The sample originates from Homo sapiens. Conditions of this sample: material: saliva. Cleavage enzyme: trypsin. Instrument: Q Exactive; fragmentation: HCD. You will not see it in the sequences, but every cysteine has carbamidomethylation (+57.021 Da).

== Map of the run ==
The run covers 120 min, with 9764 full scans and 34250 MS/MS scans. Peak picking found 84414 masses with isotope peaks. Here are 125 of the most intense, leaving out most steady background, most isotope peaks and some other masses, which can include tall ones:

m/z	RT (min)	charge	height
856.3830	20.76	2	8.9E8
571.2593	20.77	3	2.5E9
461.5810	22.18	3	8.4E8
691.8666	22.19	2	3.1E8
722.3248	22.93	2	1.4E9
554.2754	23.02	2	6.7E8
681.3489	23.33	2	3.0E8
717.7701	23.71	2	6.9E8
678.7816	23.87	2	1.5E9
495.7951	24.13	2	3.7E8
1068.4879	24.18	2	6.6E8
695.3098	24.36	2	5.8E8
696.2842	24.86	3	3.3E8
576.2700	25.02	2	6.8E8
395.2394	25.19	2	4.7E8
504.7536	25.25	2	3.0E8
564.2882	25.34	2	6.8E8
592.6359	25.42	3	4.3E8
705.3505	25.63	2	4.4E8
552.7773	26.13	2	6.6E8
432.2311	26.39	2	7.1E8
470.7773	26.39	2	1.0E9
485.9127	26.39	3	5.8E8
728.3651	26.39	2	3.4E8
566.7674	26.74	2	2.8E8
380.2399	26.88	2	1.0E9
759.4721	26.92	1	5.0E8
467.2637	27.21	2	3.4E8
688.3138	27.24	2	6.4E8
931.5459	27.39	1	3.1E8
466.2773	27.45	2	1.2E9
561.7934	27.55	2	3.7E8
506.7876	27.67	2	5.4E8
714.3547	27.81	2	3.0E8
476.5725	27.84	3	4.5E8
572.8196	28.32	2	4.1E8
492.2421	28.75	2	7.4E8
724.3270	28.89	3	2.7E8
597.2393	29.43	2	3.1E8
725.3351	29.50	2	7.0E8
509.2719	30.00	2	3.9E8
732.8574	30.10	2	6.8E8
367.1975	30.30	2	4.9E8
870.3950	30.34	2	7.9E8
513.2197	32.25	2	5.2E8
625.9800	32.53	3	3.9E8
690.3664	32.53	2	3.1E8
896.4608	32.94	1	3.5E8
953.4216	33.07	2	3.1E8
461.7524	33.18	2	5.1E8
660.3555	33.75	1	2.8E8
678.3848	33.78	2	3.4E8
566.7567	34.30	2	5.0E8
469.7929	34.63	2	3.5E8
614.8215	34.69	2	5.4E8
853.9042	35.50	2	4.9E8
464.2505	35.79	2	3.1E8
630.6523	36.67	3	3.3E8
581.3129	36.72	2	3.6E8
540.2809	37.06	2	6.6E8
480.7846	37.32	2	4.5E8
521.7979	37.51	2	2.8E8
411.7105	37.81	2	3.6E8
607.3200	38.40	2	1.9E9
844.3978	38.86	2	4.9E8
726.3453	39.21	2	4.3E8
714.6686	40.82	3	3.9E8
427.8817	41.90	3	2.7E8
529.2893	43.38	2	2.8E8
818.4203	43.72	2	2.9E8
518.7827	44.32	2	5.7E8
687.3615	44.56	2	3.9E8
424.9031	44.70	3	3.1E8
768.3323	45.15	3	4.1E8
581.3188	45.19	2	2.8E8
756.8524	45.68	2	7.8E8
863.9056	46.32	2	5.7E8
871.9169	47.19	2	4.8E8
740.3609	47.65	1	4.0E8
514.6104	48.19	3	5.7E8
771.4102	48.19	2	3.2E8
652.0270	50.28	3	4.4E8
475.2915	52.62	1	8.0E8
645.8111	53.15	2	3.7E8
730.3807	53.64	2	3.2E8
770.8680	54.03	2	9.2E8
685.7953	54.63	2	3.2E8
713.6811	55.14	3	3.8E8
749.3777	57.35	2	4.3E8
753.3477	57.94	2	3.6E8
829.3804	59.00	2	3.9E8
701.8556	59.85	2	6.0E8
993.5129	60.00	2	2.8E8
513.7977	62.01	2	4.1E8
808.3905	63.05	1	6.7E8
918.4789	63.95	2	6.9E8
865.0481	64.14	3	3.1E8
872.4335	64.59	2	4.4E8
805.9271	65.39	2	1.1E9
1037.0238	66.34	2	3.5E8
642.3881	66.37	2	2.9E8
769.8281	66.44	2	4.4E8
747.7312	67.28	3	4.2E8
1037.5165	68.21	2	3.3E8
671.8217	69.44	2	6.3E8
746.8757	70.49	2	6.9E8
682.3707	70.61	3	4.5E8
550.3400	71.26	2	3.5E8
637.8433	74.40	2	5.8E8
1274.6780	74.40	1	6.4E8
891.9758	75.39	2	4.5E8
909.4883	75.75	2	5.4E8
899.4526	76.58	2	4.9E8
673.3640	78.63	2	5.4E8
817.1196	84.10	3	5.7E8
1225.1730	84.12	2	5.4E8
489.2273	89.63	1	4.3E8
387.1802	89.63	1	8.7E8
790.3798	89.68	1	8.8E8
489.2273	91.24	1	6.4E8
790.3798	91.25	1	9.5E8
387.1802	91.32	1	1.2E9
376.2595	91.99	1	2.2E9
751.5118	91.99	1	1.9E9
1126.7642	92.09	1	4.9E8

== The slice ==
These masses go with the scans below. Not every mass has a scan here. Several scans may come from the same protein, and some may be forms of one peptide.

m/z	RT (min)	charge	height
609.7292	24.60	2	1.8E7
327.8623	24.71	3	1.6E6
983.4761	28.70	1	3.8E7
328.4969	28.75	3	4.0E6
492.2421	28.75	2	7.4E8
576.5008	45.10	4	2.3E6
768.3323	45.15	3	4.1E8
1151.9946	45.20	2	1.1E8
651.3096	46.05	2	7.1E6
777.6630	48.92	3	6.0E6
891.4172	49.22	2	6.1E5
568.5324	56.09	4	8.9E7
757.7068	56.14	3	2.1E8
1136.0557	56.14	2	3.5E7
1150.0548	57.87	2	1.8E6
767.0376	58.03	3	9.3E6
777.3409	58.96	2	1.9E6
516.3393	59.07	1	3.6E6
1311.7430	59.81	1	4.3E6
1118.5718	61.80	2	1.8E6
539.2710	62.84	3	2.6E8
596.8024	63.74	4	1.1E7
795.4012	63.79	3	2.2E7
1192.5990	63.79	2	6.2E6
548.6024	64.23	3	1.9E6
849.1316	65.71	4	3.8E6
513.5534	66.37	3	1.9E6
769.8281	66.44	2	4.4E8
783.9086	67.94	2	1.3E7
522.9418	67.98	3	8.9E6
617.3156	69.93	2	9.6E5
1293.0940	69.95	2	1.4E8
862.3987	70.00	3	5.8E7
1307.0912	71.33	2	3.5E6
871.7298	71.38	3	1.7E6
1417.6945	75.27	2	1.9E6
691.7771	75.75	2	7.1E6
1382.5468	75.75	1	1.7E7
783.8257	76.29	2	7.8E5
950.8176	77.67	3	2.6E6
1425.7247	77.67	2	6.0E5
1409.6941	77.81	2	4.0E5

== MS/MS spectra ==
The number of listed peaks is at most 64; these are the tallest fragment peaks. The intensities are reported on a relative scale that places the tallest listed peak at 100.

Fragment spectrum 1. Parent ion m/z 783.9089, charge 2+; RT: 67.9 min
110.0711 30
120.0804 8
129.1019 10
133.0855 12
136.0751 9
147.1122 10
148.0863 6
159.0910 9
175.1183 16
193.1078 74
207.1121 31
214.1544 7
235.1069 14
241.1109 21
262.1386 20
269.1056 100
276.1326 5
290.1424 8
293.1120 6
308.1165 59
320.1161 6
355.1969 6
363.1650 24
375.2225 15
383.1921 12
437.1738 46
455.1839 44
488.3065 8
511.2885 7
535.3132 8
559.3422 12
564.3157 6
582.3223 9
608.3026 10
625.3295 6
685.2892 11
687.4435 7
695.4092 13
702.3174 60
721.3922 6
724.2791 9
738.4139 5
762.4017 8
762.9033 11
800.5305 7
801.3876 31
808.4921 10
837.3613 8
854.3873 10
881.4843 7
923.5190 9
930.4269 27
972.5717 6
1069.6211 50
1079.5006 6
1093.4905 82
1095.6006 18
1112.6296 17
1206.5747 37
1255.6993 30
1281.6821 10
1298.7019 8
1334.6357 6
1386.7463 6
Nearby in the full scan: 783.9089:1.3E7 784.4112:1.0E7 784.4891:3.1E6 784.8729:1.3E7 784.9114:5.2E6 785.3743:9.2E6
Peptide call: HMWPGDIK(+43.01)AILDK
Match probability: 90%
From: Alpha-amylase 1A (AMY1A, P0DUB6) (or a close relative)
Assigned peaks:
b2	269.1056
b3-18	437.1738
b3	455.1839
H immonium	110.0711
a2	241.1109
y2	262.1386
y10-17	1095.6006
y10	1112.6296
y3	375.2225
y5	559.3422
internal PGDI	383.1921
y1-18	129.1019
y1	147.1122
y11-17	1281.6821
W immonium	159.0910
b6	724.2791
y4	488.3065
y11	1298.7019
b7	837.3613
internal PGDIK(+43.01)A	625.3295
b9	1079.5006

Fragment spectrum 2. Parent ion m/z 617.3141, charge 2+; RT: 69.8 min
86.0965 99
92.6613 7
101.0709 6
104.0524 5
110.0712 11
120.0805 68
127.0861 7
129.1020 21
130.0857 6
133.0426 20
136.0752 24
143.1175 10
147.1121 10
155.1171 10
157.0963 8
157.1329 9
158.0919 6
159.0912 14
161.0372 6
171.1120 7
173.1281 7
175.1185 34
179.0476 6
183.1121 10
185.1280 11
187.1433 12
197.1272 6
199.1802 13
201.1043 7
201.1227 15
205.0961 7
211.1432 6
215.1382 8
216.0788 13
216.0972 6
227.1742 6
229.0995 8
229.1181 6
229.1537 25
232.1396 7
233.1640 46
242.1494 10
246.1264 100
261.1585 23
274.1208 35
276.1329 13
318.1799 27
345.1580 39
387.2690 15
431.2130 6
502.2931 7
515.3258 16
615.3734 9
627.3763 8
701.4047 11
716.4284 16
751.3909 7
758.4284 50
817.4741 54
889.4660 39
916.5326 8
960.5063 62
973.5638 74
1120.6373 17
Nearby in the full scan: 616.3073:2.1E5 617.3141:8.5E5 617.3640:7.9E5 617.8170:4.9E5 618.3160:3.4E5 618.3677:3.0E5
Peptide call: CLAMGWGLLGR
Match probability: 99%
From: Neutrophil elastase (ELANE, P08246)
Assigned peaks:
a2	246.1264
L/I immonium	86.0965
y9	960.5063
y7	758.4284
b3	345.1580
y8	889.4660
b2	274.1208
y1	175.1185
a1	133.0426
y5	515.3258
W immonium	159.0912
internal LL-28	199.1802
internal LA	185.1280
y6	701.4047
internal GL-28	143.1175
internal LA-28	157.1329
y2	232.1396
internal GL	171.1120
internal LL	227.1742
y1-17	158.0919
M immonium	104.0524

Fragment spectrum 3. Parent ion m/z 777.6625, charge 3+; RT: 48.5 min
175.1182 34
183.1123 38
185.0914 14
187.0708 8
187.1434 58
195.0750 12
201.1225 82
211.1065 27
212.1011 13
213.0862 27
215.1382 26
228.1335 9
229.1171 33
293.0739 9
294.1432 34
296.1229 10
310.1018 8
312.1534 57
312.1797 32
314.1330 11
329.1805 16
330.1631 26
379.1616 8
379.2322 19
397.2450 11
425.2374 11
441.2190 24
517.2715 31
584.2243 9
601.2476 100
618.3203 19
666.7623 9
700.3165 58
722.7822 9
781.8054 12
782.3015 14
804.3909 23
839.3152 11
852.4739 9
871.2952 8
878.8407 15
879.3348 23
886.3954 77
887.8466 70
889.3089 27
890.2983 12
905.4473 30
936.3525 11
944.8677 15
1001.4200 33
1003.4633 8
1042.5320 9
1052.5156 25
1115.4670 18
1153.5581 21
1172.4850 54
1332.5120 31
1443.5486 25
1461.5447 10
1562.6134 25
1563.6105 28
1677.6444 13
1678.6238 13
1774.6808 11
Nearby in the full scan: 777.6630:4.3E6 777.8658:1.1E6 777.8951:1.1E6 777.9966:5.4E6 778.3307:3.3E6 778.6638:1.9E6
Peptide call: EVTINPDTT(+27.99)CGNDWVCEHR
Match probability: 70%
Not ruled out: EVTINPDT(+27.99)TCGNDWVCEHR (20%)
Positional isomers that this scan does not fully resolve.
From: Alpha-amylase 1A (AMY1A, P0DUB6) (or a close relative)
Assigned peaks, taking the likeliest candidate:
y4	601.2476
a2	201.1225
y6	886.3954
y14^2	887.8466
y5	700.3165
internal TI-28	187.1434
b3-18	312.1534
y9	1172.4850
y1	175.1182
b2	229.1171
y7	1001.4200
y2	312.1797
y10	1332.5120
y12 M+1	1563.6105
internal PD	213.0862
b2-18	211.1065
b3	330.1631
internal TI	215.1382
y11-18	1443.5486
y12	1562.6134
y3	441.2190
y14-17^2	879.3348
y8	1115.4670
internal TIN	329.1805
y15^2	944.8677
y14-18^2	878.8407
internal PD-28	185.0914
y12^2 M+1	782.3015
internal NP	212.1011
y13	1677.6444
y12^2	781.8054
internal PDT	314.1330
b4-18	425.2374
y15-17^2	936.3525
y13^2	839.3152
y14	1774.6808
internal PDT-18	296.1229
y11	1461.5447
y10^2	666.7623
y4-17	584.2243
internal IN	228.1335

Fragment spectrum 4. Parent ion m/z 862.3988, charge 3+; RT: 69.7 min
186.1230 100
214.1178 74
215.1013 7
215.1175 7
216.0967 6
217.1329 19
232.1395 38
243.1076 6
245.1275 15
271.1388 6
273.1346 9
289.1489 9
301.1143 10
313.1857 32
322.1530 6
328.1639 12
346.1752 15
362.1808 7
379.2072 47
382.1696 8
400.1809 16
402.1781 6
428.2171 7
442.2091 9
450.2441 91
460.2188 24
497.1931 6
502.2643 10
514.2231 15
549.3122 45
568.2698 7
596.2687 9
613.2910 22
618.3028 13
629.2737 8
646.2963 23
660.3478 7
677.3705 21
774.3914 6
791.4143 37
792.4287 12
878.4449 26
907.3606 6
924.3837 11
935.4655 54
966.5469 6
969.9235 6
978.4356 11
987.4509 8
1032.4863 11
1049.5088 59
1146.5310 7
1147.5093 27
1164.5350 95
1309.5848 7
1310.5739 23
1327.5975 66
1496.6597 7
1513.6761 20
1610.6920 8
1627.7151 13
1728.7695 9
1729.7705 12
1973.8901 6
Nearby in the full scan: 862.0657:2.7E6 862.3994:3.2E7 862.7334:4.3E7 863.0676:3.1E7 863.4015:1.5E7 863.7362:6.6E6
Peptide call: NVVDGQPFTNWYDNGSNQVAFGR
Match probability: 99%
From: Alpha-amylase 1A (AMY1A, P0DUB6) (or a close relative)
Assigned peaks:
a2	186.1230
y11	1164.5350
y4	450.2441
b2	214.1178
y12	1327.5975
y10	1049.5088
y9	935.4655
y3	379.2072
y5	549.3122
y2	232.1395
y7	791.4143
b3	313.1857
y11-17	1147.5093
y8	878.4449
internal PFTN	460.2188
internal PFTNW	646.2963
y12-17	1310.5739
b6	613.2910
y6	677.3705
y13	1513.6761
internal PF-28	217.1329
internal VDGQ	400.1809
internal PF	245.1275
internal PFT	346.1752
y14	1627.7151
internal PFT-18	328.1639
y15 M+1	1729.7705
y10-17	1032.4863
y17-17^2	978.4356
internal DGQ	301.1143
b6-17	596.2687
y15	1728.7695
y14-17	1610.6920
y13-17	1496.6597
b4	428.2171
y11-18	1146.5310
y6-17	660.3478
internal VD	215.1013
y3-17	362.1808
y12-18	1309.5848
y7-17	774.3914
internal TN	216.0967
internal TNW	402.1781
internal NQ	243.1076

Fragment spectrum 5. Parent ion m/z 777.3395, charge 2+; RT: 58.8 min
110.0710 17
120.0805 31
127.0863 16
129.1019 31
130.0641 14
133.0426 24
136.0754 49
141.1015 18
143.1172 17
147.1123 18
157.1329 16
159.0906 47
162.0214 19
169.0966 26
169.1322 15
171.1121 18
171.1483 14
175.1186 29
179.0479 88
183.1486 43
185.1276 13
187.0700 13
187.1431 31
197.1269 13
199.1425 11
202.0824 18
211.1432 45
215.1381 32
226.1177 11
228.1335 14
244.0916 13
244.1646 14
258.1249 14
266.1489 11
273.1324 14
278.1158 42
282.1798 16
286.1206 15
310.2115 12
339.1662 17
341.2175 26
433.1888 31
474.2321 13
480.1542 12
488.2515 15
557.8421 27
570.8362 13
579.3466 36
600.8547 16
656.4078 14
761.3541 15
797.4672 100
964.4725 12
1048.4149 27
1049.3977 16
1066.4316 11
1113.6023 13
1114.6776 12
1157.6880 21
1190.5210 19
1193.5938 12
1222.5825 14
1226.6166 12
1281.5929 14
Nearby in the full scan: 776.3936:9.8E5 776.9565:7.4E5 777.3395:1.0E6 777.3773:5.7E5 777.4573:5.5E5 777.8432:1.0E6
Peptide call: QAGVCFGDSGSPLVC
Match probability: 60%
From: Neutrophil elastase (ELANE, P08246), if the peptide is right
Assigned peaks:
y1	179.0479
y2	278.1158
F immonium	120.0805
b11-18	1048.4149
C(cam) immonium	133.0426
b4-17	339.1662
b11-17	1049.3977
y4	488.2515
b11	1066.4316

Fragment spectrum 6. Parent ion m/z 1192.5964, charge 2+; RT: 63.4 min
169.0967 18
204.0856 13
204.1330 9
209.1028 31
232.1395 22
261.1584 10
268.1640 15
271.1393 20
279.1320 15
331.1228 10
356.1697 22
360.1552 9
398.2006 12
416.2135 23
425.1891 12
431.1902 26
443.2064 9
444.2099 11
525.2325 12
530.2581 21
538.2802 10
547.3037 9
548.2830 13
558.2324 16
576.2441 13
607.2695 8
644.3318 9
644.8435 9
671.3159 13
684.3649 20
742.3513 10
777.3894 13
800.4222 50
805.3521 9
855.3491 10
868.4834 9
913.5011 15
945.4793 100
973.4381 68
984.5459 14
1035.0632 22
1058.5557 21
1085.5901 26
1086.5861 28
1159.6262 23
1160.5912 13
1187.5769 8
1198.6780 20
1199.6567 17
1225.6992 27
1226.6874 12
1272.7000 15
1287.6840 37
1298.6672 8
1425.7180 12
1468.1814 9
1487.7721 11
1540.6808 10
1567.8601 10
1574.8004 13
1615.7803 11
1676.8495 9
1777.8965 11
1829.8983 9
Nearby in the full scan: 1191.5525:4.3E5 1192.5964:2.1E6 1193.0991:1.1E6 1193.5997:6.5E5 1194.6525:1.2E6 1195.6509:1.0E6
Peptide call: AHFSISNSAEDPFIAIHAESKL
Match probability: 90%
From: Alpha-amylase 1A (AMY1A, P0DUB6) (or a close relative)
Assigned peaks:
b2	209.1028
y11	1225.6992
b3	356.1697
y6	684.3649
b4-18	425.1891
b5-18	538.2802
y5	547.3037
b4	443.2064
y8	868.4834

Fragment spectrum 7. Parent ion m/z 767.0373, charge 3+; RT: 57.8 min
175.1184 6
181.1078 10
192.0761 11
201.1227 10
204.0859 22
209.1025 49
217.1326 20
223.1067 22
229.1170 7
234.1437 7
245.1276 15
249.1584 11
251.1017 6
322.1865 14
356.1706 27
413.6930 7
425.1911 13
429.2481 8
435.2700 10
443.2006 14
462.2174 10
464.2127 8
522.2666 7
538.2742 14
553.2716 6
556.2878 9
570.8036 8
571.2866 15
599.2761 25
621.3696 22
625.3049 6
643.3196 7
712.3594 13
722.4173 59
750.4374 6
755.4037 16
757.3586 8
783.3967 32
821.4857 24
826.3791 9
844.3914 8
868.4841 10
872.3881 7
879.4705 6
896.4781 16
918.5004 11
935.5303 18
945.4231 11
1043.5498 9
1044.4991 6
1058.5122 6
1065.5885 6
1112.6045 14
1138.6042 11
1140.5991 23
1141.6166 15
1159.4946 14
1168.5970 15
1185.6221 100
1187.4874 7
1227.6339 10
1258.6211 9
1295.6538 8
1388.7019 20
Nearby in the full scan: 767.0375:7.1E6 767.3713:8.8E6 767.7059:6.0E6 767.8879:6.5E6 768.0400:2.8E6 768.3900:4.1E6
Peptide call: AHFSISNSAEDPFIAIHAES(+27.99)K
Match probability: 50%
From: Alpha-amylase 1A (AMY1A, P0DUB6) (or a close relative), if the peptide is right
Assigned peaks:
b2	209.1025
y7	783.3967
b3	356.1706
y5	599.2761
y10	1140.5991
y8	896.4781
b4	443.2006
b11	1159.4946
b5-18	538.2742
internal AIH	322.1865
y6	712.3594
b4-18	425.1911
a2	181.1078
y4	462.2174
internal IAIH	435.2700
b5	556.2878
b8-18	826.3791
y9	1043.5498
b8	844.3914
y10^2	570.8036
internal PFIA	429.2481
b7	757.3586
b6	643.3196
b8-18^2	413.6930
b6-18	625.3049

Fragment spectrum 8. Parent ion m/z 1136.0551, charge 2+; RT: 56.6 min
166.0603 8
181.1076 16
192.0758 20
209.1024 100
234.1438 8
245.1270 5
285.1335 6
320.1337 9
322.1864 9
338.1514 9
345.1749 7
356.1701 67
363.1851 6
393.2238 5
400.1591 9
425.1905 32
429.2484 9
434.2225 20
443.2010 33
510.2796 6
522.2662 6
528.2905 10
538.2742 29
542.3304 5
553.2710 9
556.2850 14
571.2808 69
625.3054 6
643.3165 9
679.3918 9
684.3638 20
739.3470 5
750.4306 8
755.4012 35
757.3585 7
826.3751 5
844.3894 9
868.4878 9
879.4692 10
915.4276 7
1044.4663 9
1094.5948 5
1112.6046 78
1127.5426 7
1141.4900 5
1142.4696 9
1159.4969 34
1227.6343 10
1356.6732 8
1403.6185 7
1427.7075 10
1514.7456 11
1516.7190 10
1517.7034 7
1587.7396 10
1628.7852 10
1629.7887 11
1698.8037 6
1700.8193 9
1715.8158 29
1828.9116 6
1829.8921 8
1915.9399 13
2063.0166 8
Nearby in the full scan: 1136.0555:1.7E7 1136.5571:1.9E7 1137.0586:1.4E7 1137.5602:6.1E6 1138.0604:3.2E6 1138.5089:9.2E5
Compared with scan 6, the neutral mass is about 113.08 Da lighter. Recurring here: that scan's b2, b3 and b4. Shifted by that mass: scan 6's y5 to 434.2225 (y4 here), y6 to 571.2808 (y5 here), y8 to 755.4012 (y7 here), y11 to 1112.6046 (y10 here).
Peptide call: AHFSISNSAEDPFIAIHAESK
Match probability: 99%
From: Alpha-amylase 1A (AMY1A, P0DUB6) (or a close relative)
Assigned peaks:
b2	209.1024
y10	1112.6046
y5	571.2808
b3	356.1701
y7	755.4012
b11	1159.4969
b4	443.2010
b4-18	425.1905
b5-18	538.2742
y16	1715.8158
y4	434.2225
y6	684.3638
a2	181.1076
b5	556.2850
y18	1915.9399
y14	1514.7456
y15 M+1	1629.7887
y13	1427.7075
a5	528.2905
y15	1628.7852
y11	1227.6343
b15	1587.7396
b16	1700.8193
internal PFIA	429.2484
y5-18	553.2710
internal AIH	322.1864
b8	844.3894
internal PFIAIH	679.3918
b6	643.3165
b10	1044.4663
b11-17	1142.4696
y8	868.4878
y19	2063.0166
y12	1356.6732
y2	234.1438
b13	1403.6185
p-17^2	1127.5426
b9	915.4276
b7	757.3585
y3-18	345.1749
internal HF	285.1335
y3	363.1851
b6-18	625.3054
y16-17	1698.8037
y17	1828.9116
internal PFIAI	542.3304
y10-18	1094.5948
internal AIHA	393.2238
internal PF	245.1270
b7-18	739.3470
b11-18	1141.4900
b8-18	826.3751

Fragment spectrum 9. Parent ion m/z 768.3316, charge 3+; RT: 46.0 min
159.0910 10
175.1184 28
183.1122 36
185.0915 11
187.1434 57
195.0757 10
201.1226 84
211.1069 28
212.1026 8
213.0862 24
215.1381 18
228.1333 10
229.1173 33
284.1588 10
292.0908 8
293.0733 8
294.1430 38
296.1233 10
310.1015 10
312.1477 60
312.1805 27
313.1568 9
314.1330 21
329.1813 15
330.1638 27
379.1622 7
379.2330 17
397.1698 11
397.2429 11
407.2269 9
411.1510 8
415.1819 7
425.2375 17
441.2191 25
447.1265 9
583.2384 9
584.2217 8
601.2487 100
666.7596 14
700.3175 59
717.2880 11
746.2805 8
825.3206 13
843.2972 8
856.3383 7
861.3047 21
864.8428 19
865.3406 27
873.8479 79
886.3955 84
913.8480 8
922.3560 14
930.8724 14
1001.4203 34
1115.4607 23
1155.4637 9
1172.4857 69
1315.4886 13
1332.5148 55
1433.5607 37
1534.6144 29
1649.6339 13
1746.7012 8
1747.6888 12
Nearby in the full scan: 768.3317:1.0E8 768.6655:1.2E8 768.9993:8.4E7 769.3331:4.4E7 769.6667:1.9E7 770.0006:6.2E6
Peptide call: EVTINPDTTCGNDWVCEHR
Match probability: 99%
From: Alpha-amylase 1A (AMY1A, P0DUB6) (or a close relative)
Assigned peaks:
y4	601.2487
y6	886.3955
a2	201.1226
y14^2	873.8479
y9	1172.4857
y5	700.3175
internal TI-28	187.1434
y10	1332.5148
y11	1433.5607
y7	1001.4203
b2	229.1173
y12	1534.6144
y1	175.1184
b2-18	211.1069
y2	312.1805
y14-17^2	865.3406
b3	330.1638
y3	441.2191
internal PD	213.0862
y8	1115.4607
internal PDT	314.1330
y14-18^2	864.8428
internal TI	215.1381
b4-18	425.2375
internal TIN	329.1813
y15^2	930.8724
y15-17^2	922.3560
y10^2	666.7596
y13	1649.6339
y10-17	1315.4886
y13^2	825.3206
internal PD-28	185.0915
y11^2	717.2880
internal IN	228.1333
W immonium	159.0910
internal PDT-18	296.1233
y4-18	583.2384
internal CGND	447.1265
y9-17	1155.4637
y14	1746.7012
internal NP	212.1026
y4-17	584.2217
internal PDTT	415.1819

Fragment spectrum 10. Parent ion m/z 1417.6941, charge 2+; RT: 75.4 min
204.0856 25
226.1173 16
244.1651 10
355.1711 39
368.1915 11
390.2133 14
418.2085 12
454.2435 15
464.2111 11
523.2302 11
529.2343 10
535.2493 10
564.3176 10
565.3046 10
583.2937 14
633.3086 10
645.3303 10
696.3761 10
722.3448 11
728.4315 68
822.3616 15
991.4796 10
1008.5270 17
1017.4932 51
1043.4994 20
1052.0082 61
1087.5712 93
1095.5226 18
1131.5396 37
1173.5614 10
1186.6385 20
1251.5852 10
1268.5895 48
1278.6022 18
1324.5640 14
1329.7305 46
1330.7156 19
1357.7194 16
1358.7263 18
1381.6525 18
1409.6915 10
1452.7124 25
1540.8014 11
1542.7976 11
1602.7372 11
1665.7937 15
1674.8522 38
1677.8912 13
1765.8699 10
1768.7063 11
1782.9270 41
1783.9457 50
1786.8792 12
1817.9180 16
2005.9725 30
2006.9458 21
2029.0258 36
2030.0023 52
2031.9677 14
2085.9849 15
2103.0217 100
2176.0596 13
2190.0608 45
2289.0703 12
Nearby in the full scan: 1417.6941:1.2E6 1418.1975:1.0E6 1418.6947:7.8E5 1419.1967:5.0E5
Peptide call: GFGGVQVSPPNENVAIHNPFRPWWE
Match probability: 90%
From: Alpha-amylase 1A (AMY1A, P0DUB6) (or a close relative)
Assigned peaks:
y17	2103.0217
y17^2	1052.0082
y7	1017.4932
y9	1268.5895
y18	2190.0608
y8	1131.5396
y16	2005.9725
y11	1452.7124
y17-17^2	1043.4994
y22-17^2	1278.6022
y18^2	1095.5226
y10	1381.6525
b18	1817.9180
y17-17	2085.9849
a5	390.2133
b5	418.2085
b6-17	529.2343
y9-17	1251.5852
b7	645.3303

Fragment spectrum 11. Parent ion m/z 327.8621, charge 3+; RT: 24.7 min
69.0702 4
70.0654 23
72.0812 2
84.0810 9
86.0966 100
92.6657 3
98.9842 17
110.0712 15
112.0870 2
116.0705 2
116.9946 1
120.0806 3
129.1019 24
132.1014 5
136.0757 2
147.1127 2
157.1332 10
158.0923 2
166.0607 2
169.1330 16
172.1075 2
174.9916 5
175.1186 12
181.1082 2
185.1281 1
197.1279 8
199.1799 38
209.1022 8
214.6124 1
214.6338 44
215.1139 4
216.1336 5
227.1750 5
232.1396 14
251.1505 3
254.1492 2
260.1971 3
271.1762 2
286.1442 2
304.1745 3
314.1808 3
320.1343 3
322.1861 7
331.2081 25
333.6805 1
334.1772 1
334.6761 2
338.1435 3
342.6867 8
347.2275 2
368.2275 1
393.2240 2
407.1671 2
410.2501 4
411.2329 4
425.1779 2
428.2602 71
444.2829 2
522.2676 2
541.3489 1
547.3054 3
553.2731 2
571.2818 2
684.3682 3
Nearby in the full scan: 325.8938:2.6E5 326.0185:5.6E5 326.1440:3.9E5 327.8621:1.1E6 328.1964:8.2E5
Peptide call: IAIHAESKL
Match probability: 80%
From: Alpha-amylase 1A (AMY1A, P0DUB6) (or a close relative), if the peptide is right
Assigned peaks:
L/I immonium	86.0966
H immonium	110.0712
a2	157.1332
K-17 immonium	84.0810
y6^2	342.6867
p-17^3	322.1861
y1	132.1014
internal HAE-18	320.1343
internal HAE	338.1435
y5	547.3054
y6	684.3682
y2	260.1971
y3	347.2275
internal HAES	425.1779
internal AIHA	393.2240
b2	185.1281
y6-17^2	334.1772
y6-18^2	333.6805

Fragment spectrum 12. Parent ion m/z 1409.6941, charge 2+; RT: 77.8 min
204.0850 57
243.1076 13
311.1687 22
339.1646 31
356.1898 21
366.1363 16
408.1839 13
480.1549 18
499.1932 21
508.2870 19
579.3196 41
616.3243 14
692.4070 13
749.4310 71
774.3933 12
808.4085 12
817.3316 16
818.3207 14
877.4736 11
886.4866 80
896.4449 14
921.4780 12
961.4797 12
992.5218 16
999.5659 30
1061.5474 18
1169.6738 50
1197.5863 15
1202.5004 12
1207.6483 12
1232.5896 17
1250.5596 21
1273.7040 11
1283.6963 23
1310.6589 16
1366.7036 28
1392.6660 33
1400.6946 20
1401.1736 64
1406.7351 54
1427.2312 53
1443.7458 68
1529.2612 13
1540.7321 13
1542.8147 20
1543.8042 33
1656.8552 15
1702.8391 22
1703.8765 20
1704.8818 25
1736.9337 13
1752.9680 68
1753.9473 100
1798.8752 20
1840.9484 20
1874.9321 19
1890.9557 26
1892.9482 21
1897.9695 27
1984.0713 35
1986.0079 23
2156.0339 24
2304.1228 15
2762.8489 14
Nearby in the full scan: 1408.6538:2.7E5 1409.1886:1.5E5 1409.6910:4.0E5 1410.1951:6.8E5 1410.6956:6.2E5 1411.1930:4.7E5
Peptide call: QAGVCFGDSGSPLVCNGLIHGIASFVR
Match probability: 99%
From: Neutrophil elastase (ELANE, P08246)
Assigned peaks:
y8	886.4866
y7	749.4310
y16	1752.9680
y13	1443.7458
p-17^2	1401.1736
y11	1169.6738
y5	579.3196
y19	1984.0713
b4-17	339.1646
y9	999.5659
y12	1283.6963
b4	356.1898
b5-17	499.1932
p-18^2	1400.6946
y14	1542.8147
y4	508.2870
internal CFGD	480.1549
y19^2	992.5218
b8-18	817.3316
b8-17	818.3207
y6	692.4070

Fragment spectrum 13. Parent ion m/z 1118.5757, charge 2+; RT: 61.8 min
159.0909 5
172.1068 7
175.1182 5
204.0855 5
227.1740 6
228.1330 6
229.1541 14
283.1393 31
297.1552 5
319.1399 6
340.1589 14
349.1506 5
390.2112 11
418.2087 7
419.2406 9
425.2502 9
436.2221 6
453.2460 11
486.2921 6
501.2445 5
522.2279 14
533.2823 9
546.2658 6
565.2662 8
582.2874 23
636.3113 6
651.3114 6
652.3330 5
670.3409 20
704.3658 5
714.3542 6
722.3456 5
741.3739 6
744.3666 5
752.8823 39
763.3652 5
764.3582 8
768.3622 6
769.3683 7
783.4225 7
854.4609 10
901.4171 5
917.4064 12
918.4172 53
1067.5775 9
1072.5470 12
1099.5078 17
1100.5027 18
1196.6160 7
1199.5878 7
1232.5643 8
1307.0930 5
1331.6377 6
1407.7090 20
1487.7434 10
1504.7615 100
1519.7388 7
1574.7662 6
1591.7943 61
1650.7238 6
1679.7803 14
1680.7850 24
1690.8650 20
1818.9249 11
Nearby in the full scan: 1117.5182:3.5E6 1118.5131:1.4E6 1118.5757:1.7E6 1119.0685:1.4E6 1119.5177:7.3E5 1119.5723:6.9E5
Relative to scan 10, this peptide measures about 598.24 Da lighter. Shared peaks include that scan's b5. Shifted by that mass: that scan's y9 to 670.3409 (y5 here), y10 to 783.4225 (y6 here), y11 to 854.4609 (y7 here), y16 to 1407.7090 (y12 here), y17 to 1504.7615 (y13 here).
Peptide call: GFGGVQVSPPNENVAIHNPFR
Match probability: 90%
From: Alpha-amylase 1A (AMY1A, P0DUB6) (or a close relative)
Assigned peaks:
y13	1504.7615
y14	1591.7943
y13^2	752.8823
y5	670.3409
y15	1690.8650
y12	1407.7090
y16	1818.9249
a5	390.2112
y13-17	1487.7434
y7	854.4609
y3	419.2406
y9	1067.5775
y4	533.2823
b5	418.2087
y6	783.4225
y10	1196.6160
internal VQ	228.1330
b8-18	714.3542
b6	546.2658
b4	319.1399
y14-17	1574.7662
internal PPNENV	651.3114
y1	175.1182
y12^2	704.3658
y13-17^2	744.3666

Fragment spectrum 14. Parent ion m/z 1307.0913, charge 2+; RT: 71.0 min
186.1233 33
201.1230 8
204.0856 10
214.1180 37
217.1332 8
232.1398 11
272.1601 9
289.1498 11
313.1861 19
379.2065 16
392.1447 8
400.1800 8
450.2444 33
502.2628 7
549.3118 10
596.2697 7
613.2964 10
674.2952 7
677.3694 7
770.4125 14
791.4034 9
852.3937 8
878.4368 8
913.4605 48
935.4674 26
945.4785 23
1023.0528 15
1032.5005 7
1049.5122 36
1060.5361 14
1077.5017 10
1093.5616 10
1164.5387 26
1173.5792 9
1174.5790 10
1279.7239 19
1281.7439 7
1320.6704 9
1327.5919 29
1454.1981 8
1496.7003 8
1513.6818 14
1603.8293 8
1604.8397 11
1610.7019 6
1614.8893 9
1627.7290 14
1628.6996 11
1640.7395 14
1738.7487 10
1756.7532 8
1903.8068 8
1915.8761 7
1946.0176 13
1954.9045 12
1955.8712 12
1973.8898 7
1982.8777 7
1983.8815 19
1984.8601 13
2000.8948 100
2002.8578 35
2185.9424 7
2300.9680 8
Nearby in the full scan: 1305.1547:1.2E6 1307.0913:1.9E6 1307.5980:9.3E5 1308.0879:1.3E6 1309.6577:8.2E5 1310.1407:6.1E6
Compared with scan 4, this peptide measures about 27.99 Da heavier. Shared peaks include that scan's y7, y8, y9, y10, y11, y12, y13 and y14. Shifted by that mass: that scan's y15 to 1756.7532.
Peptide call: NVVDGQPFT(+27.99)NWYDNGSNQVAFGR
Match probability: 90%
From: Alpha-amylase 1A (AMY1A, P0DUB6) (or a close relative)
Assigned peaks:
y17	2000.8948
b2	214.1180
y10	1049.5122
y4	450.2444
a2	186.1233
y12	1327.5919
y11	1164.5387
y9	935.4674
b3	313.1861
y17-17	1983.8815
y3	379.2065
y14	1627.7290
y13	1513.6818
y2	232.1398
y15-18	1738.7487
y5	549.3118
b6	613.2964
y7	791.4034
y8	878.4368
y16	1903.8068
y15	1756.7532
internal VDGQ	400.1800
y20	2300.9680
y6	677.3694
y17-18	1982.8777
b6-17	596.2697
y19	2185.9424
internal PFT(+27.99)NW	674.2952
y10-17	1032.5005
y14-17	1610.7019

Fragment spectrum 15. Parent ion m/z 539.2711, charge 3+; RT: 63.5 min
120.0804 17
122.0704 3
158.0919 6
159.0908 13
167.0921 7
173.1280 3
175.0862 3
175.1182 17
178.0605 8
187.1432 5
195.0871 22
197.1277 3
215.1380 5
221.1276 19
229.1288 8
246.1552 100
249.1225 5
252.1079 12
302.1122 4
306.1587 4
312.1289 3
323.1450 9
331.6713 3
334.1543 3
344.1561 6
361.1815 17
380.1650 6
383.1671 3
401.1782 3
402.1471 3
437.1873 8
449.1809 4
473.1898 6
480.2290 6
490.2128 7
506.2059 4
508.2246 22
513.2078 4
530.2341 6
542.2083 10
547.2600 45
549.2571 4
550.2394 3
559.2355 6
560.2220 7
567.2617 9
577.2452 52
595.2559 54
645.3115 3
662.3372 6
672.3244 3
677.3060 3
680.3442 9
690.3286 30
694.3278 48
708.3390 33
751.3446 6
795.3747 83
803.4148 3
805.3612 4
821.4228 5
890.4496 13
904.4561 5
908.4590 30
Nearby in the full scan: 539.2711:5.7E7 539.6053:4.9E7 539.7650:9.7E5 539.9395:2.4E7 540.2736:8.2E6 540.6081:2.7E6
Peptide call: GHGAGGASILTFWDAR
Match probability: 99%
From: Alpha-amylase 1A (AMY1A, P0DUB6) (or a close relative)
Assigned peaks:
y2	246.1552
y6	795.3747
b8	595.2559
b8-18	577.2452
y5	694.3278
y4	547.2600
b9	708.3390
y7	908.4590
b9-18	690.3286
b2	195.0871
b7	508.2246
internal TF-28	221.1276
F immonium	120.0804
y1	175.1182
y3	361.1815
y7-18	890.4496
W immonium	159.0908
b3	252.1079
b4	323.1450
a9	680.3442
a8	567.2617
b6	437.1873
y2-17	229.1288
a2	167.0921
b7-18	490.2128
y4-17	530.2341
y1-17	158.0919
b5	380.1650
a7	480.2290
y3-17	344.1561
b10	821.4228
b11-18	904.4561
internal LT-28	187.1432
internal LT	215.1380
internal TF	249.1225
internal WD	302.1122
internal FW-28	306.1587
internal FWD	449.1809
internal LT-18	197.1277
y5-17	677.3060
internal FW	334.1543
b10-18	803.4148

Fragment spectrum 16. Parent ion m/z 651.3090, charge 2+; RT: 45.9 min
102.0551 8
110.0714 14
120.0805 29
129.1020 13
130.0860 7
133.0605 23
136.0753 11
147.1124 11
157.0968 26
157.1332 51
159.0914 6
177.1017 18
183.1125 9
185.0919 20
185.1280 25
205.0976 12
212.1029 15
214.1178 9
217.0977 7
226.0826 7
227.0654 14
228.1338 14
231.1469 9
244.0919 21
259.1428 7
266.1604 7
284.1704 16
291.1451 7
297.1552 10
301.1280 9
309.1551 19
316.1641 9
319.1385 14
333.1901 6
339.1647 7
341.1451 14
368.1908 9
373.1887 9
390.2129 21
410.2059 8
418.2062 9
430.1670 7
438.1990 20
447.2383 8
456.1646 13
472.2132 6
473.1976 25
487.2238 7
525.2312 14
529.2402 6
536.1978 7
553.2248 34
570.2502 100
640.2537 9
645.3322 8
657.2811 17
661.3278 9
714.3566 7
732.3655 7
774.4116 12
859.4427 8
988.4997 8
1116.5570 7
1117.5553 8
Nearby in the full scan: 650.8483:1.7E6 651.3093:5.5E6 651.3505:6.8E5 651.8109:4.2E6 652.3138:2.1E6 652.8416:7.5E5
Compared with scan 10, the neutral mass is about 1532.77 Da lighter. Recurring here: scan 10's b5 and b7. Moved by the same mass: that scan's y16 to 473.1976 (y4 here), y17 to 570.2502 (y5 here), y18 to 657.2811 (y6 here).
Peptide call: GFGGVQVSPPNEN
Match probability: 99%
From: Alpha-amylase 1A (AMY1A, P0DUB6) (or a close relative)
Assigned peaks:
y5	570.2502
y5-17	553.2248
F immonium	120.0805
y4	473.1976
y1	133.0605
y2-18	244.0919
a5	390.2129
internal PPNE	438.1990
internal PPN	309.1551
a2	177.1017
y6	657.2811
internal PNE	341.1451
b4	319.1385
b2	205.0976
b4-18	301.1280
b5	418.2062
internal GGV	214.1178
y6-17	640.2537
E immonium	102.0551
b7	645.3322
b8-18	714.3566
b8	732.3655
a4	291.1451
b6-17	529.2402

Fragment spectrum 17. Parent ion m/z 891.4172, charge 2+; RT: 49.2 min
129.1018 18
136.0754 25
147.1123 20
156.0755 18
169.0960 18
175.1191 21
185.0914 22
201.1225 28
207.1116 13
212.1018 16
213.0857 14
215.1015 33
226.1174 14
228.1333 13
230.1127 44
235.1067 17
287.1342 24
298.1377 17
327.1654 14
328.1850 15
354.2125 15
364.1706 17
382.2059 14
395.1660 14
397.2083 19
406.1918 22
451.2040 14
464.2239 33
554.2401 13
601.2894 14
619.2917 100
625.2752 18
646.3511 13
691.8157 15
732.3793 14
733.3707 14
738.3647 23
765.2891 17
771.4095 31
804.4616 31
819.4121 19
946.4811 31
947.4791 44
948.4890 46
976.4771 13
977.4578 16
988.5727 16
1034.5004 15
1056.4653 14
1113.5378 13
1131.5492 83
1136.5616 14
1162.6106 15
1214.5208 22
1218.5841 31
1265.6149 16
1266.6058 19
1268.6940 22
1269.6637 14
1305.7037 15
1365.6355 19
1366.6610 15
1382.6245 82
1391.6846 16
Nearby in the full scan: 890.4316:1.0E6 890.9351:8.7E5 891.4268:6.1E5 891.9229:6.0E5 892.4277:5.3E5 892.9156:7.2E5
Peptide call: QTGLPAGTYCDVISGDK
Match probability: 90%
From: Alpha-amylase 1A (AMY1A, P0DUB6) (or a close relative)
Assigned peaks:
y13	1382.6245
b2	230.1127
Y immonium	136.0754
b3	287.1342
y4	406.1918
y1	147.1123
y1-18	129.1018
b2-18	212.1018
internal DVI	328.1850
y13^2	691.8157
y7	733.3707
b2-17	213.0857
internal PAGT	327.1654
b4-18	382.2059
internal PAG	226.1174
y9	1056.4653

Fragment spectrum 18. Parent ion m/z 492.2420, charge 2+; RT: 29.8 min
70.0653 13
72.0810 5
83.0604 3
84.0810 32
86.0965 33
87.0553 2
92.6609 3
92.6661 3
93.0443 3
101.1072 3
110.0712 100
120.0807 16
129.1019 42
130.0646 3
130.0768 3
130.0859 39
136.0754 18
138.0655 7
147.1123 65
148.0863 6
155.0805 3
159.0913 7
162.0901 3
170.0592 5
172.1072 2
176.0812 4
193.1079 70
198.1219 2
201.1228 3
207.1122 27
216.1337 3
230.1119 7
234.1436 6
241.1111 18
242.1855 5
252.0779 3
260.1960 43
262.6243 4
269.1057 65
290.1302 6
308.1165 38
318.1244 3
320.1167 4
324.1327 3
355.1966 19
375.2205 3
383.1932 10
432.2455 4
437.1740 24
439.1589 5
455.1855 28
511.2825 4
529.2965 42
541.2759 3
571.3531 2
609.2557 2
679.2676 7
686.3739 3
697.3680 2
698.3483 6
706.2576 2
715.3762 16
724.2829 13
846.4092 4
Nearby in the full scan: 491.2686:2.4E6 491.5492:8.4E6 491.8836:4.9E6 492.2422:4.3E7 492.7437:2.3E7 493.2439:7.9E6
Relative to scan 1, this peptide measures about 583.33 Da lighter. The peaks in common include that scan's b2, b3, b6 and y1. Moved by the same mass: scan 1's y10 to 529.2965 (y5 here), y11 to 715.3762 (y6 here).
Peptide call: HMWPGDIK
Match probability: 99%
From: Alpha-amylase 1A (AMY1A, P0DUB6) (or a close relative)
Assigned peaks:
H immonium	110.0712
y1	147.1123
b2	269.1057
y2	260.1960
y1-18	129.1019
y5	529.2965
y1-17	130.0859
L/I immonium	86.0965
K-17 immonium	84.0810
b3	455.1855
b3-18	437.1740
a2	241.1111
y6	715.3762
b6	724.2829
P immonium	70.0653
internal PGDI	383.1932
W immonium	159.0913
internal MW-28	290.1302
y6-17	698.3483
y2-18	242.1855
y7	846.4092
y5-18	511.2825
y4	432.2455
internal MW	318.1244
internal PG	155.0805
y3	375.2205
K immonium	101.1072
b5	609.2557
y6-18	697.3680

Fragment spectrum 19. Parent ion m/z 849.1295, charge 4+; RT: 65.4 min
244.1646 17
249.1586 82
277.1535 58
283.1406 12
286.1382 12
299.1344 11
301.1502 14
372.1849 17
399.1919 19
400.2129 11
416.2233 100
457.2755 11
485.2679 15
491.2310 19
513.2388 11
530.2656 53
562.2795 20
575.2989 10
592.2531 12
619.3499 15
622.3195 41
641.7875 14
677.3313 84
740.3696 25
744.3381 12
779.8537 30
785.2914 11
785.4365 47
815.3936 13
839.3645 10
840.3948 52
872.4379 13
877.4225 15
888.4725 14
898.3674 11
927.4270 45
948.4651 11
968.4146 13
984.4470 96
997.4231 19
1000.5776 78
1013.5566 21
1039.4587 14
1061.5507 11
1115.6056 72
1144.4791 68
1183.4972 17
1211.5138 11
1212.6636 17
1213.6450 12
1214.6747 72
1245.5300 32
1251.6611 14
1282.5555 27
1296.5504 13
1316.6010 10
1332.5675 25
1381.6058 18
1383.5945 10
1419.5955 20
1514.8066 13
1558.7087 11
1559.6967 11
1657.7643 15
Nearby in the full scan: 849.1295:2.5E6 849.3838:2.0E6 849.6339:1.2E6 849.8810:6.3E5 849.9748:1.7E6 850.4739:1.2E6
Peptide call: IYVDAVINHMCGNAVSAGTSSTCGSYFNPGSR via the M+1 peak
Match probability: 50%
From: Alpha-amylase 1A (AMY1A, P0DUB6) (or a close relative), if the peptide is right
Assigned peaks:
y4	416.2233
y9	984.4470
y6	677.3313
a2	249.1586
y10	1144.4791
b2	277.1535
y5	530.2656
y7	840.3948
y8	927.4270
y11	1245.5300
b14^2	779.8537
y12	1332.5675
y13	1419.5955
b5	562.2795
y4-17	399.1919
internal NAVS	372.1849
b15	1657.7643
b8	888.4725
y30^3	1039.4587
internal VDA	286.1382
b13^2	744.3381
y5-17	513.2388
b14	1558.7087
b11	1316.6010

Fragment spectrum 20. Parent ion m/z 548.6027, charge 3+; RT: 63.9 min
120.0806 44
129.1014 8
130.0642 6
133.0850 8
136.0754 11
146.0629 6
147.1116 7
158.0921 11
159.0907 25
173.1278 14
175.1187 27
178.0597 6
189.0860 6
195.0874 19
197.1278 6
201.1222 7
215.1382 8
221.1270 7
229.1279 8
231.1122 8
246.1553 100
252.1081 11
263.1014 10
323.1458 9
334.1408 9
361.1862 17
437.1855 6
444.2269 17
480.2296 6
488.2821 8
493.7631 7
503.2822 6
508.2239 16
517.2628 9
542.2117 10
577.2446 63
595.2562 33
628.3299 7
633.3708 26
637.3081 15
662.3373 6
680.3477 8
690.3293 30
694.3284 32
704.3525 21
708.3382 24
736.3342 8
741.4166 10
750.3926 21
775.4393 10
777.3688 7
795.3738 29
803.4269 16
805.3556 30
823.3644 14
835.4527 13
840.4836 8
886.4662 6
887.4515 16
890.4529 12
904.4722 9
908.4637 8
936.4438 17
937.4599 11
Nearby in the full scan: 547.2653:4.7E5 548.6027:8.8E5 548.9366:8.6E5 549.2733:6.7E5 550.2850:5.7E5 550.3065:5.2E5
Against scan 15, this peptide measures about 27.99 Da heavier. Recurring here: that scan's b6, b7, b8, b9, y1, y2, y3 and y5. Shifted by that mass: scan 15's y6 to 823.3644, y7 to 936.4438.
Peptide call: GHGAGGASILT(+27.99)FWDAR
Match probability: 85%
From: Alpha-amylase 1A (AMY1A, P0DUB6) (or a close relative)
Assigned peaks:
y2	246.1553
b8-18	577.2446
F immonium	120.0806
b8	595.2562
y5	694.3284
y6-18	805.3556
b9-18	690.3293
y1	175.1187
W immonium	159.0907
b9	708.3382
b2	195.0874
y3	361.1862
y7	936.4438
b7	508.2239
internal SI-28	173.1278
y6	823.3644
b3	252.1081
y1-17	158.0921
b4	323.1458
a9	680.3477
y2-17	229.1279
internal SI	201.1222
internal ILT(+27.99)F	503.2822
a7	480.2296
b6	437.1855

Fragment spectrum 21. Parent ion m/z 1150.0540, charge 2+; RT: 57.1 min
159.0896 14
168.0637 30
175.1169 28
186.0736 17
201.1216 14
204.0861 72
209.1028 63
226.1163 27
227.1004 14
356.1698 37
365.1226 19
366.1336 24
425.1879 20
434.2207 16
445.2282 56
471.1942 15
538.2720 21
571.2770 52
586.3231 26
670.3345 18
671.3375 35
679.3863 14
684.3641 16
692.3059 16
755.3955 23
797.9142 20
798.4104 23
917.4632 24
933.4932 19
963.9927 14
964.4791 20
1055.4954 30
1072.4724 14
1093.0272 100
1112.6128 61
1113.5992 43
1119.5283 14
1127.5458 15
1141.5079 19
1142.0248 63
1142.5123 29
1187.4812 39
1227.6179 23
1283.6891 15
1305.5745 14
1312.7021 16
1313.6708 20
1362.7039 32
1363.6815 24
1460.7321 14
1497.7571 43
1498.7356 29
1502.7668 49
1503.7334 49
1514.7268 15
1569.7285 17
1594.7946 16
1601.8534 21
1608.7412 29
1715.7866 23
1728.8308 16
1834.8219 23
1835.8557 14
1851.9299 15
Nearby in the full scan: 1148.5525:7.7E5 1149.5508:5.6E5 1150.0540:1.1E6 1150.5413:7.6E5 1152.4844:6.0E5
Relative to scan 8, this peptide measures about 28.00 Da heavier. Shared peaks include scan 8's b3, y4, y5, y6, y7, y10, y11 and y14. Shifted by that mass: scan 8's b10 to 1072.4724, b11 to 1187.4812, b16 to 1728.8308.
Peptide call: AHFSIS(+27.99)NSAEDPFIAIHAESK
Match probability: 55%
Not ruled out: AHFS(+27.99)ISNSAEDPFIAIHAESK (25%); AHFSISNS(+27.99)AEDPFIAIHAESK (5%)
Positional isomers that this scan does not fully resolve.
From: Alpha-amylase 1A (AMY1A, P0DUB6) (or a close relative)
Assigned peaks, taking the likeliest candidate:
b2	209.1028
y10	1112.6128
y5	571.2770
b11	1187.4812
b3	356.1698
y7	755.3955
y11	1227.6179
b5-18	538.2720
b4-18	425.1879
y12-17^2	670.3345
y6	684.3641
b16	1728.8308
y4	434.2207
y14	1514.7268
internal PFIAIH	679.3863
b10	1072.4724

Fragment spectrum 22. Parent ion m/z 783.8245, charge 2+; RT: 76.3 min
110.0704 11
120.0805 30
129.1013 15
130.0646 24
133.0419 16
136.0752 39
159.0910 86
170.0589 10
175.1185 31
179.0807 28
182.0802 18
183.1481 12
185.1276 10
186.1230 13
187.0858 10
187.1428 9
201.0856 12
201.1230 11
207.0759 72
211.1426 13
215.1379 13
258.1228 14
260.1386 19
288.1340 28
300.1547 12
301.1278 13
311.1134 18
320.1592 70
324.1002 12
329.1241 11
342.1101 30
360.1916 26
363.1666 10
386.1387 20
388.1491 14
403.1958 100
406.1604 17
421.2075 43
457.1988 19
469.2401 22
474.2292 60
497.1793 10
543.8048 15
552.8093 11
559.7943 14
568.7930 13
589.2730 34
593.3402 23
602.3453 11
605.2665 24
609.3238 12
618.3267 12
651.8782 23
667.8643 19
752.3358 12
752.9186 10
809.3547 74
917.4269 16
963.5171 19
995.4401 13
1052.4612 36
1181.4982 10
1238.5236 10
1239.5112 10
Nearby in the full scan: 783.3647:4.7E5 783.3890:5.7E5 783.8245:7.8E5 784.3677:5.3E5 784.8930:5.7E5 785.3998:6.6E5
Peptide call: (+27.99)-NWGEGWGFMPSDR
Match probability: 90%
From: Alpha-amylase 1A (AMY1A, P0DUB6) (or a close relative)
Assigned peaks:
W immonium	159.0910
y7	809.3547
y4	474.2292
y9	1052.4612
y1	175.1185
F immonium	120.0805
y5	605.2665
b3	386.1387
y4-17	457.1988
b2-18	311.1134
y8	995.4401
a2	301.1278
y6	752.3358
b2	329.1241
y11	1238.5236
b4-18	497.1793
y10	1181.4982

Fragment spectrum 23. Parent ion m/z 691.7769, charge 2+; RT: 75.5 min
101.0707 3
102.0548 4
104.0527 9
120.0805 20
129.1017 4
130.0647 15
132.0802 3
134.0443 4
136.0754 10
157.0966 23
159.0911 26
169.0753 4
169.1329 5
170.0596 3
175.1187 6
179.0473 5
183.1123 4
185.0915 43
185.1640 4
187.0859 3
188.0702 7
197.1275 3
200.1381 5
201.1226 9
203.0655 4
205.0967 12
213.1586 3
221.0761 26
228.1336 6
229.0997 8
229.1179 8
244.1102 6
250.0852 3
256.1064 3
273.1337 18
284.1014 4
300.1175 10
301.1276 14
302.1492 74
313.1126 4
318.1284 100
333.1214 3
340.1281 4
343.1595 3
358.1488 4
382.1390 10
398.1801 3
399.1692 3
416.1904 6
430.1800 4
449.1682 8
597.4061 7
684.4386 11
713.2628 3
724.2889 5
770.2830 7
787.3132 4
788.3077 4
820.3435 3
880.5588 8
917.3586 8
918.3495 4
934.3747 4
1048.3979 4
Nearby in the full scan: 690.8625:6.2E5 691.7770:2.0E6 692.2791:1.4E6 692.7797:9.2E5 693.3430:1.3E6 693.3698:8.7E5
Peptide call: NWGEGWGFMPSD
Match probability: 98%
From: Alpha-amylase 1A (AMY1A, P0DUB6) (or a close relative)
Assigned peaks:
y3	318.1284
internal PS	185.0915
y2	221.0761
W immonium	159.0911
internal PS-28	157.0966
F immonium	120.0805
a2	273.1337
b2	301.1276
internal GF	205.0967
y3-18	300.1175
M immonium	104.0527
b8-17	917.3586
y4	449.1682
internal MP	229.0997
b7-17	770.2830
b7	787.3132
b9-17	1048.3979
b2-17	284.1014
E immonium	102.0548
y2-18	203.0655
b8	934.3747
b3	358.1488
y1	134.0443
b6-17	713.2628

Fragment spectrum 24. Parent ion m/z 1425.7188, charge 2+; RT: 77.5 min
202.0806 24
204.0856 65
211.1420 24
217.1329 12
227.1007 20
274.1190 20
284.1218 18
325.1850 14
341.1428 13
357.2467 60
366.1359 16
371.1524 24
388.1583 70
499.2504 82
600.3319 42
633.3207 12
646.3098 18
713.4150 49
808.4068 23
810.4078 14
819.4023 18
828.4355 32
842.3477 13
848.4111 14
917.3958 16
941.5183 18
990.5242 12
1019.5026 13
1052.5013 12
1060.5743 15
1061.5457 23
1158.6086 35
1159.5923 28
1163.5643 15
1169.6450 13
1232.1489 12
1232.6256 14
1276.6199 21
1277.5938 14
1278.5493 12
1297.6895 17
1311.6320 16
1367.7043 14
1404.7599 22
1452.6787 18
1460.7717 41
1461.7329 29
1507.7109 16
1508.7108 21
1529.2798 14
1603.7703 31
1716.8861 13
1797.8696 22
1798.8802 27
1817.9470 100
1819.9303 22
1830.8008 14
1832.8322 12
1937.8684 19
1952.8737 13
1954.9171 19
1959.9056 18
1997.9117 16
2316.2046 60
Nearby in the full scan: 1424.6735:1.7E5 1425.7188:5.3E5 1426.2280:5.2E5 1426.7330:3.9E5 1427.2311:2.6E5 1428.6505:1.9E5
Peptide call: SNWFPEGSKPFIYQEVIDLGGEPIK
Match probability: 99%
From: Alpha-amylase 1A (AMY1A, P0DUB6)
Assigned peaks:
y16	1817.9470
internal PEGSK	499.2504
b3	388.1583
y3	357.2467
y21	2316.2046
y7	713.4150
y6	600.3319
y13	1460.7717
y21^2	1158.6086
y8	828.4355
internal PEGS	371.1524
b2	202.0806
internal PEG	284.1218
y9	941.5183
y12	1297.6895
b11	1277.5938
internal GGEP	341.1428
y11	1169.6450
y22^2	1232.1489

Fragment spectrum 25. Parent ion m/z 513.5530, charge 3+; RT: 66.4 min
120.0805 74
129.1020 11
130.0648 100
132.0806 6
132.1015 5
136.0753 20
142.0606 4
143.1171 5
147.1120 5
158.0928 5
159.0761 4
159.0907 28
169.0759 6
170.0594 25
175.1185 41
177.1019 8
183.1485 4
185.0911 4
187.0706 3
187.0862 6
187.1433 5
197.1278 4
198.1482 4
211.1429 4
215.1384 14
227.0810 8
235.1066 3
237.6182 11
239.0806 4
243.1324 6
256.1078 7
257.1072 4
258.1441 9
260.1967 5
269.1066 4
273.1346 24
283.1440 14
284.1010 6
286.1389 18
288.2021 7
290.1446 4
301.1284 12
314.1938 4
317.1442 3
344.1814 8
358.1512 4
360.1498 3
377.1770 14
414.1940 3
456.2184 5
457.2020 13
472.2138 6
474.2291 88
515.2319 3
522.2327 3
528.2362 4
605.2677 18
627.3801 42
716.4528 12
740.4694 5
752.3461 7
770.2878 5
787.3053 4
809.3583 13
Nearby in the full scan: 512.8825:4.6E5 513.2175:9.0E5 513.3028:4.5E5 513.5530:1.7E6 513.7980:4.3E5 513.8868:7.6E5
Relative to scan 22, this peptide measures about 28.00 Da lighter. Shared peaks include scan 22's y1, y4, y5 and y7. Moved by the same mass: scan 22's b2 to 301.1284, b3 to 358.1512.
Peptide call: NWGEGWGFMPSDR
Match probability: 98%
From: Alpha-amylase 1A (AMY1A, P0DUB6) (or a close relative)
Assigned peaks:
y4	474.2291
F immonium	120.0805
y1	175.1185
W immonium	159.0907
a2	273.1346
y5	605.2677
y3	377.1770
y7	809.3583
y4-17	457.2020
b2	301.1284
y4^2	237.6182
b2-17	284.1010
y4-18	456.2184
y1-17	158.0928
b7-17	770.2878
b3	358.1512
internal GE-28	159.0761
internal PS	185.0911
y2	290.1446
y3-17	360.1498
internal GE	187.0706

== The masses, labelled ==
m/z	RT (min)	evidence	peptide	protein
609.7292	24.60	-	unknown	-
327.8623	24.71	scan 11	IAIHAESKL (uncertain)	AMY1A (or a close relative), if the peptide is right
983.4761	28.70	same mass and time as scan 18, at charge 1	HMWPGDIK	AMY1A (or a close relative)
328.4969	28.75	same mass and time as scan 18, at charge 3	HMWPGDIK	AMY1A (or a close relative)
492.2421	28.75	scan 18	HMWPGDIK	AMY1A (or a close relative)
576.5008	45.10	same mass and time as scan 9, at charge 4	EVTINPDTTCGNDWVCEHR	AMY1A (or a close relative)
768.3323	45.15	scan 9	EVTINPDTTCGNDWVCEHR	AMY1A (or a close relative)
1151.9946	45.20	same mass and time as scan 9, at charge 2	EVTINPDTTCGNDWVCEHR	AMY1A (or a close relative)
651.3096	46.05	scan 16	GFGGVQVSPPNEN	AMY1A (or a close relative)
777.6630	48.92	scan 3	EVTINPDTT(+27.99)CGNDWVCEHR (site uncertain)	AMY1A (or a close relative)
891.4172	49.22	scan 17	QTGLPAGTYCDVISGDK	AMY1A (or a close relative)
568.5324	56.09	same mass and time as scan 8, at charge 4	AHFSISNSAEDPFIAIHAESK	AMY1A (or a close relative)
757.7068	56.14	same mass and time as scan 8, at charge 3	AHFSISNSAEDPFIAIHAESK	AMY1A (or a close relative)
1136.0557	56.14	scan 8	AHFSISNSAEDPFIAIHAESK	AMY1A (or a close relative)
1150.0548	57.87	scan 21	AHFSIS(+27.99)NSAEDPFIAIHAESK (site uncertain)	AMY1A (or a close relative)
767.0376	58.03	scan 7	AHFSISNSAEDPFIAIHAES(+27.99)K (only a guess)	AMY1A (or a close relative), if the peptide is right
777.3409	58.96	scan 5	QAGVCFGDSGSPLVC (uncertain)	ELANE, if the peptide is right
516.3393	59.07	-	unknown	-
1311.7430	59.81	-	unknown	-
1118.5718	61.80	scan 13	GFGGVQVSPPNENVAIHNPFR	AMY1A (or a close relative)
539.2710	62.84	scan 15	GHGAGGASILTFWDAR	AMY1A (or a close relative)
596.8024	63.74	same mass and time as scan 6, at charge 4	AHFSISNSAEDPFIAIHAESKL	AMY1A (or a close relative)
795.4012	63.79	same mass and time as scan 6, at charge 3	AHFSISNSAEDPFIAIHAESKL	AMY1A (or a close relative)
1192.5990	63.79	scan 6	AHFSISNSAEDPFIAIHAESKL	AMY1A (or a close relative)
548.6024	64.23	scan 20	GHGAGGASILT(+27.99)FWDAR	AMY1A (or a close relative)
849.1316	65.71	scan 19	IYVDAVINHMCGNAVSAGTSSTCGSYFNPGSR via the M+1 peak (uncertain)	AMY1A (or a close relative), if the peptide is right
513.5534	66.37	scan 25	NWGEGWGFMPSDR	AMY1A (or a close relative)
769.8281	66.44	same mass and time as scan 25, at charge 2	NWGEGWGFMPSDR	AMY1A (or a close relative)
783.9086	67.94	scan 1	HMWPGDIK(+43.01)AILDK	AMY1A (or a close relative)
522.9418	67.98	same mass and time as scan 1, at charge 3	HMWPGDIK(+43.01)AILDK	AMY1A (or a close relative)
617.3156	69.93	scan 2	CLAMGWGLLGR	ELANE
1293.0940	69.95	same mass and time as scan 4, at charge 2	NVVDGQPFTNWYDNGSNQVAFGR	AMY1A (or a close relative)
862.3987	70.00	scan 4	NVVDGQPFTNWYDNGSNQVAFGR	AMY1A (or a close relative)
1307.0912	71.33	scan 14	NVVDGQPFT(+27.99)NWYDNGSNQVAFGR	AMY1A (or a close relative)
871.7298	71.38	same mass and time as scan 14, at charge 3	NVVDGQPFT(+27.99)NWYDNGSNQVAFGR	AMY1A (or a close relative)
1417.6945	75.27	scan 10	GFGGVQVSPPNENVAIHNPFRPWWE	AMY1A (or a close relative)
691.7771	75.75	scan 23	NWGEGWGFMPSD	AMY1A (or a close relative)
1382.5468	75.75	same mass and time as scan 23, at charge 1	NWGEGWGFMPSD	AMY1A (or a close relative)
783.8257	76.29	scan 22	(+27.99)-NWGEGWGFMPSDR	AMY1A (or a close relative)
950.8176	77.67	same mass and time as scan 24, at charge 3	SNWFPEGSKPFIYQEVIDLGGEPIK	AMY1A
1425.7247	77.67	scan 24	SNWFPEGSKPFIYQEVIDLGGEPIK	AMY1A
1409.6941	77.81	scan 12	QAGVCFGDSGSPLVCNGLIHGIASFVR	ELANE

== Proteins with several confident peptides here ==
- Scans 1, 3, 4, 6, 8, 9, 10, 13, 14, 15, 16, 17, 18, 20, 21, 22, 23, 24 and 25: 14 peptides of Alpha-amylase 1A (AMY1A, P0DUB6). These scans cover residues 51-75, 216-228, 234-258, 294-306, 319-334, 384-402, 414-436, 456-472 and 490-511 of its 511 residues. 13 of the peptides could also come from a close relative. Scans 7, 11 and 19 may belong here too.
- Scans 2 and 12: 2 peptides of Neutrophil elastase (ELANE, P08246). These scans cover residues 151-161 and 194-220 of its 267 residues. Scan 5 may belong here too.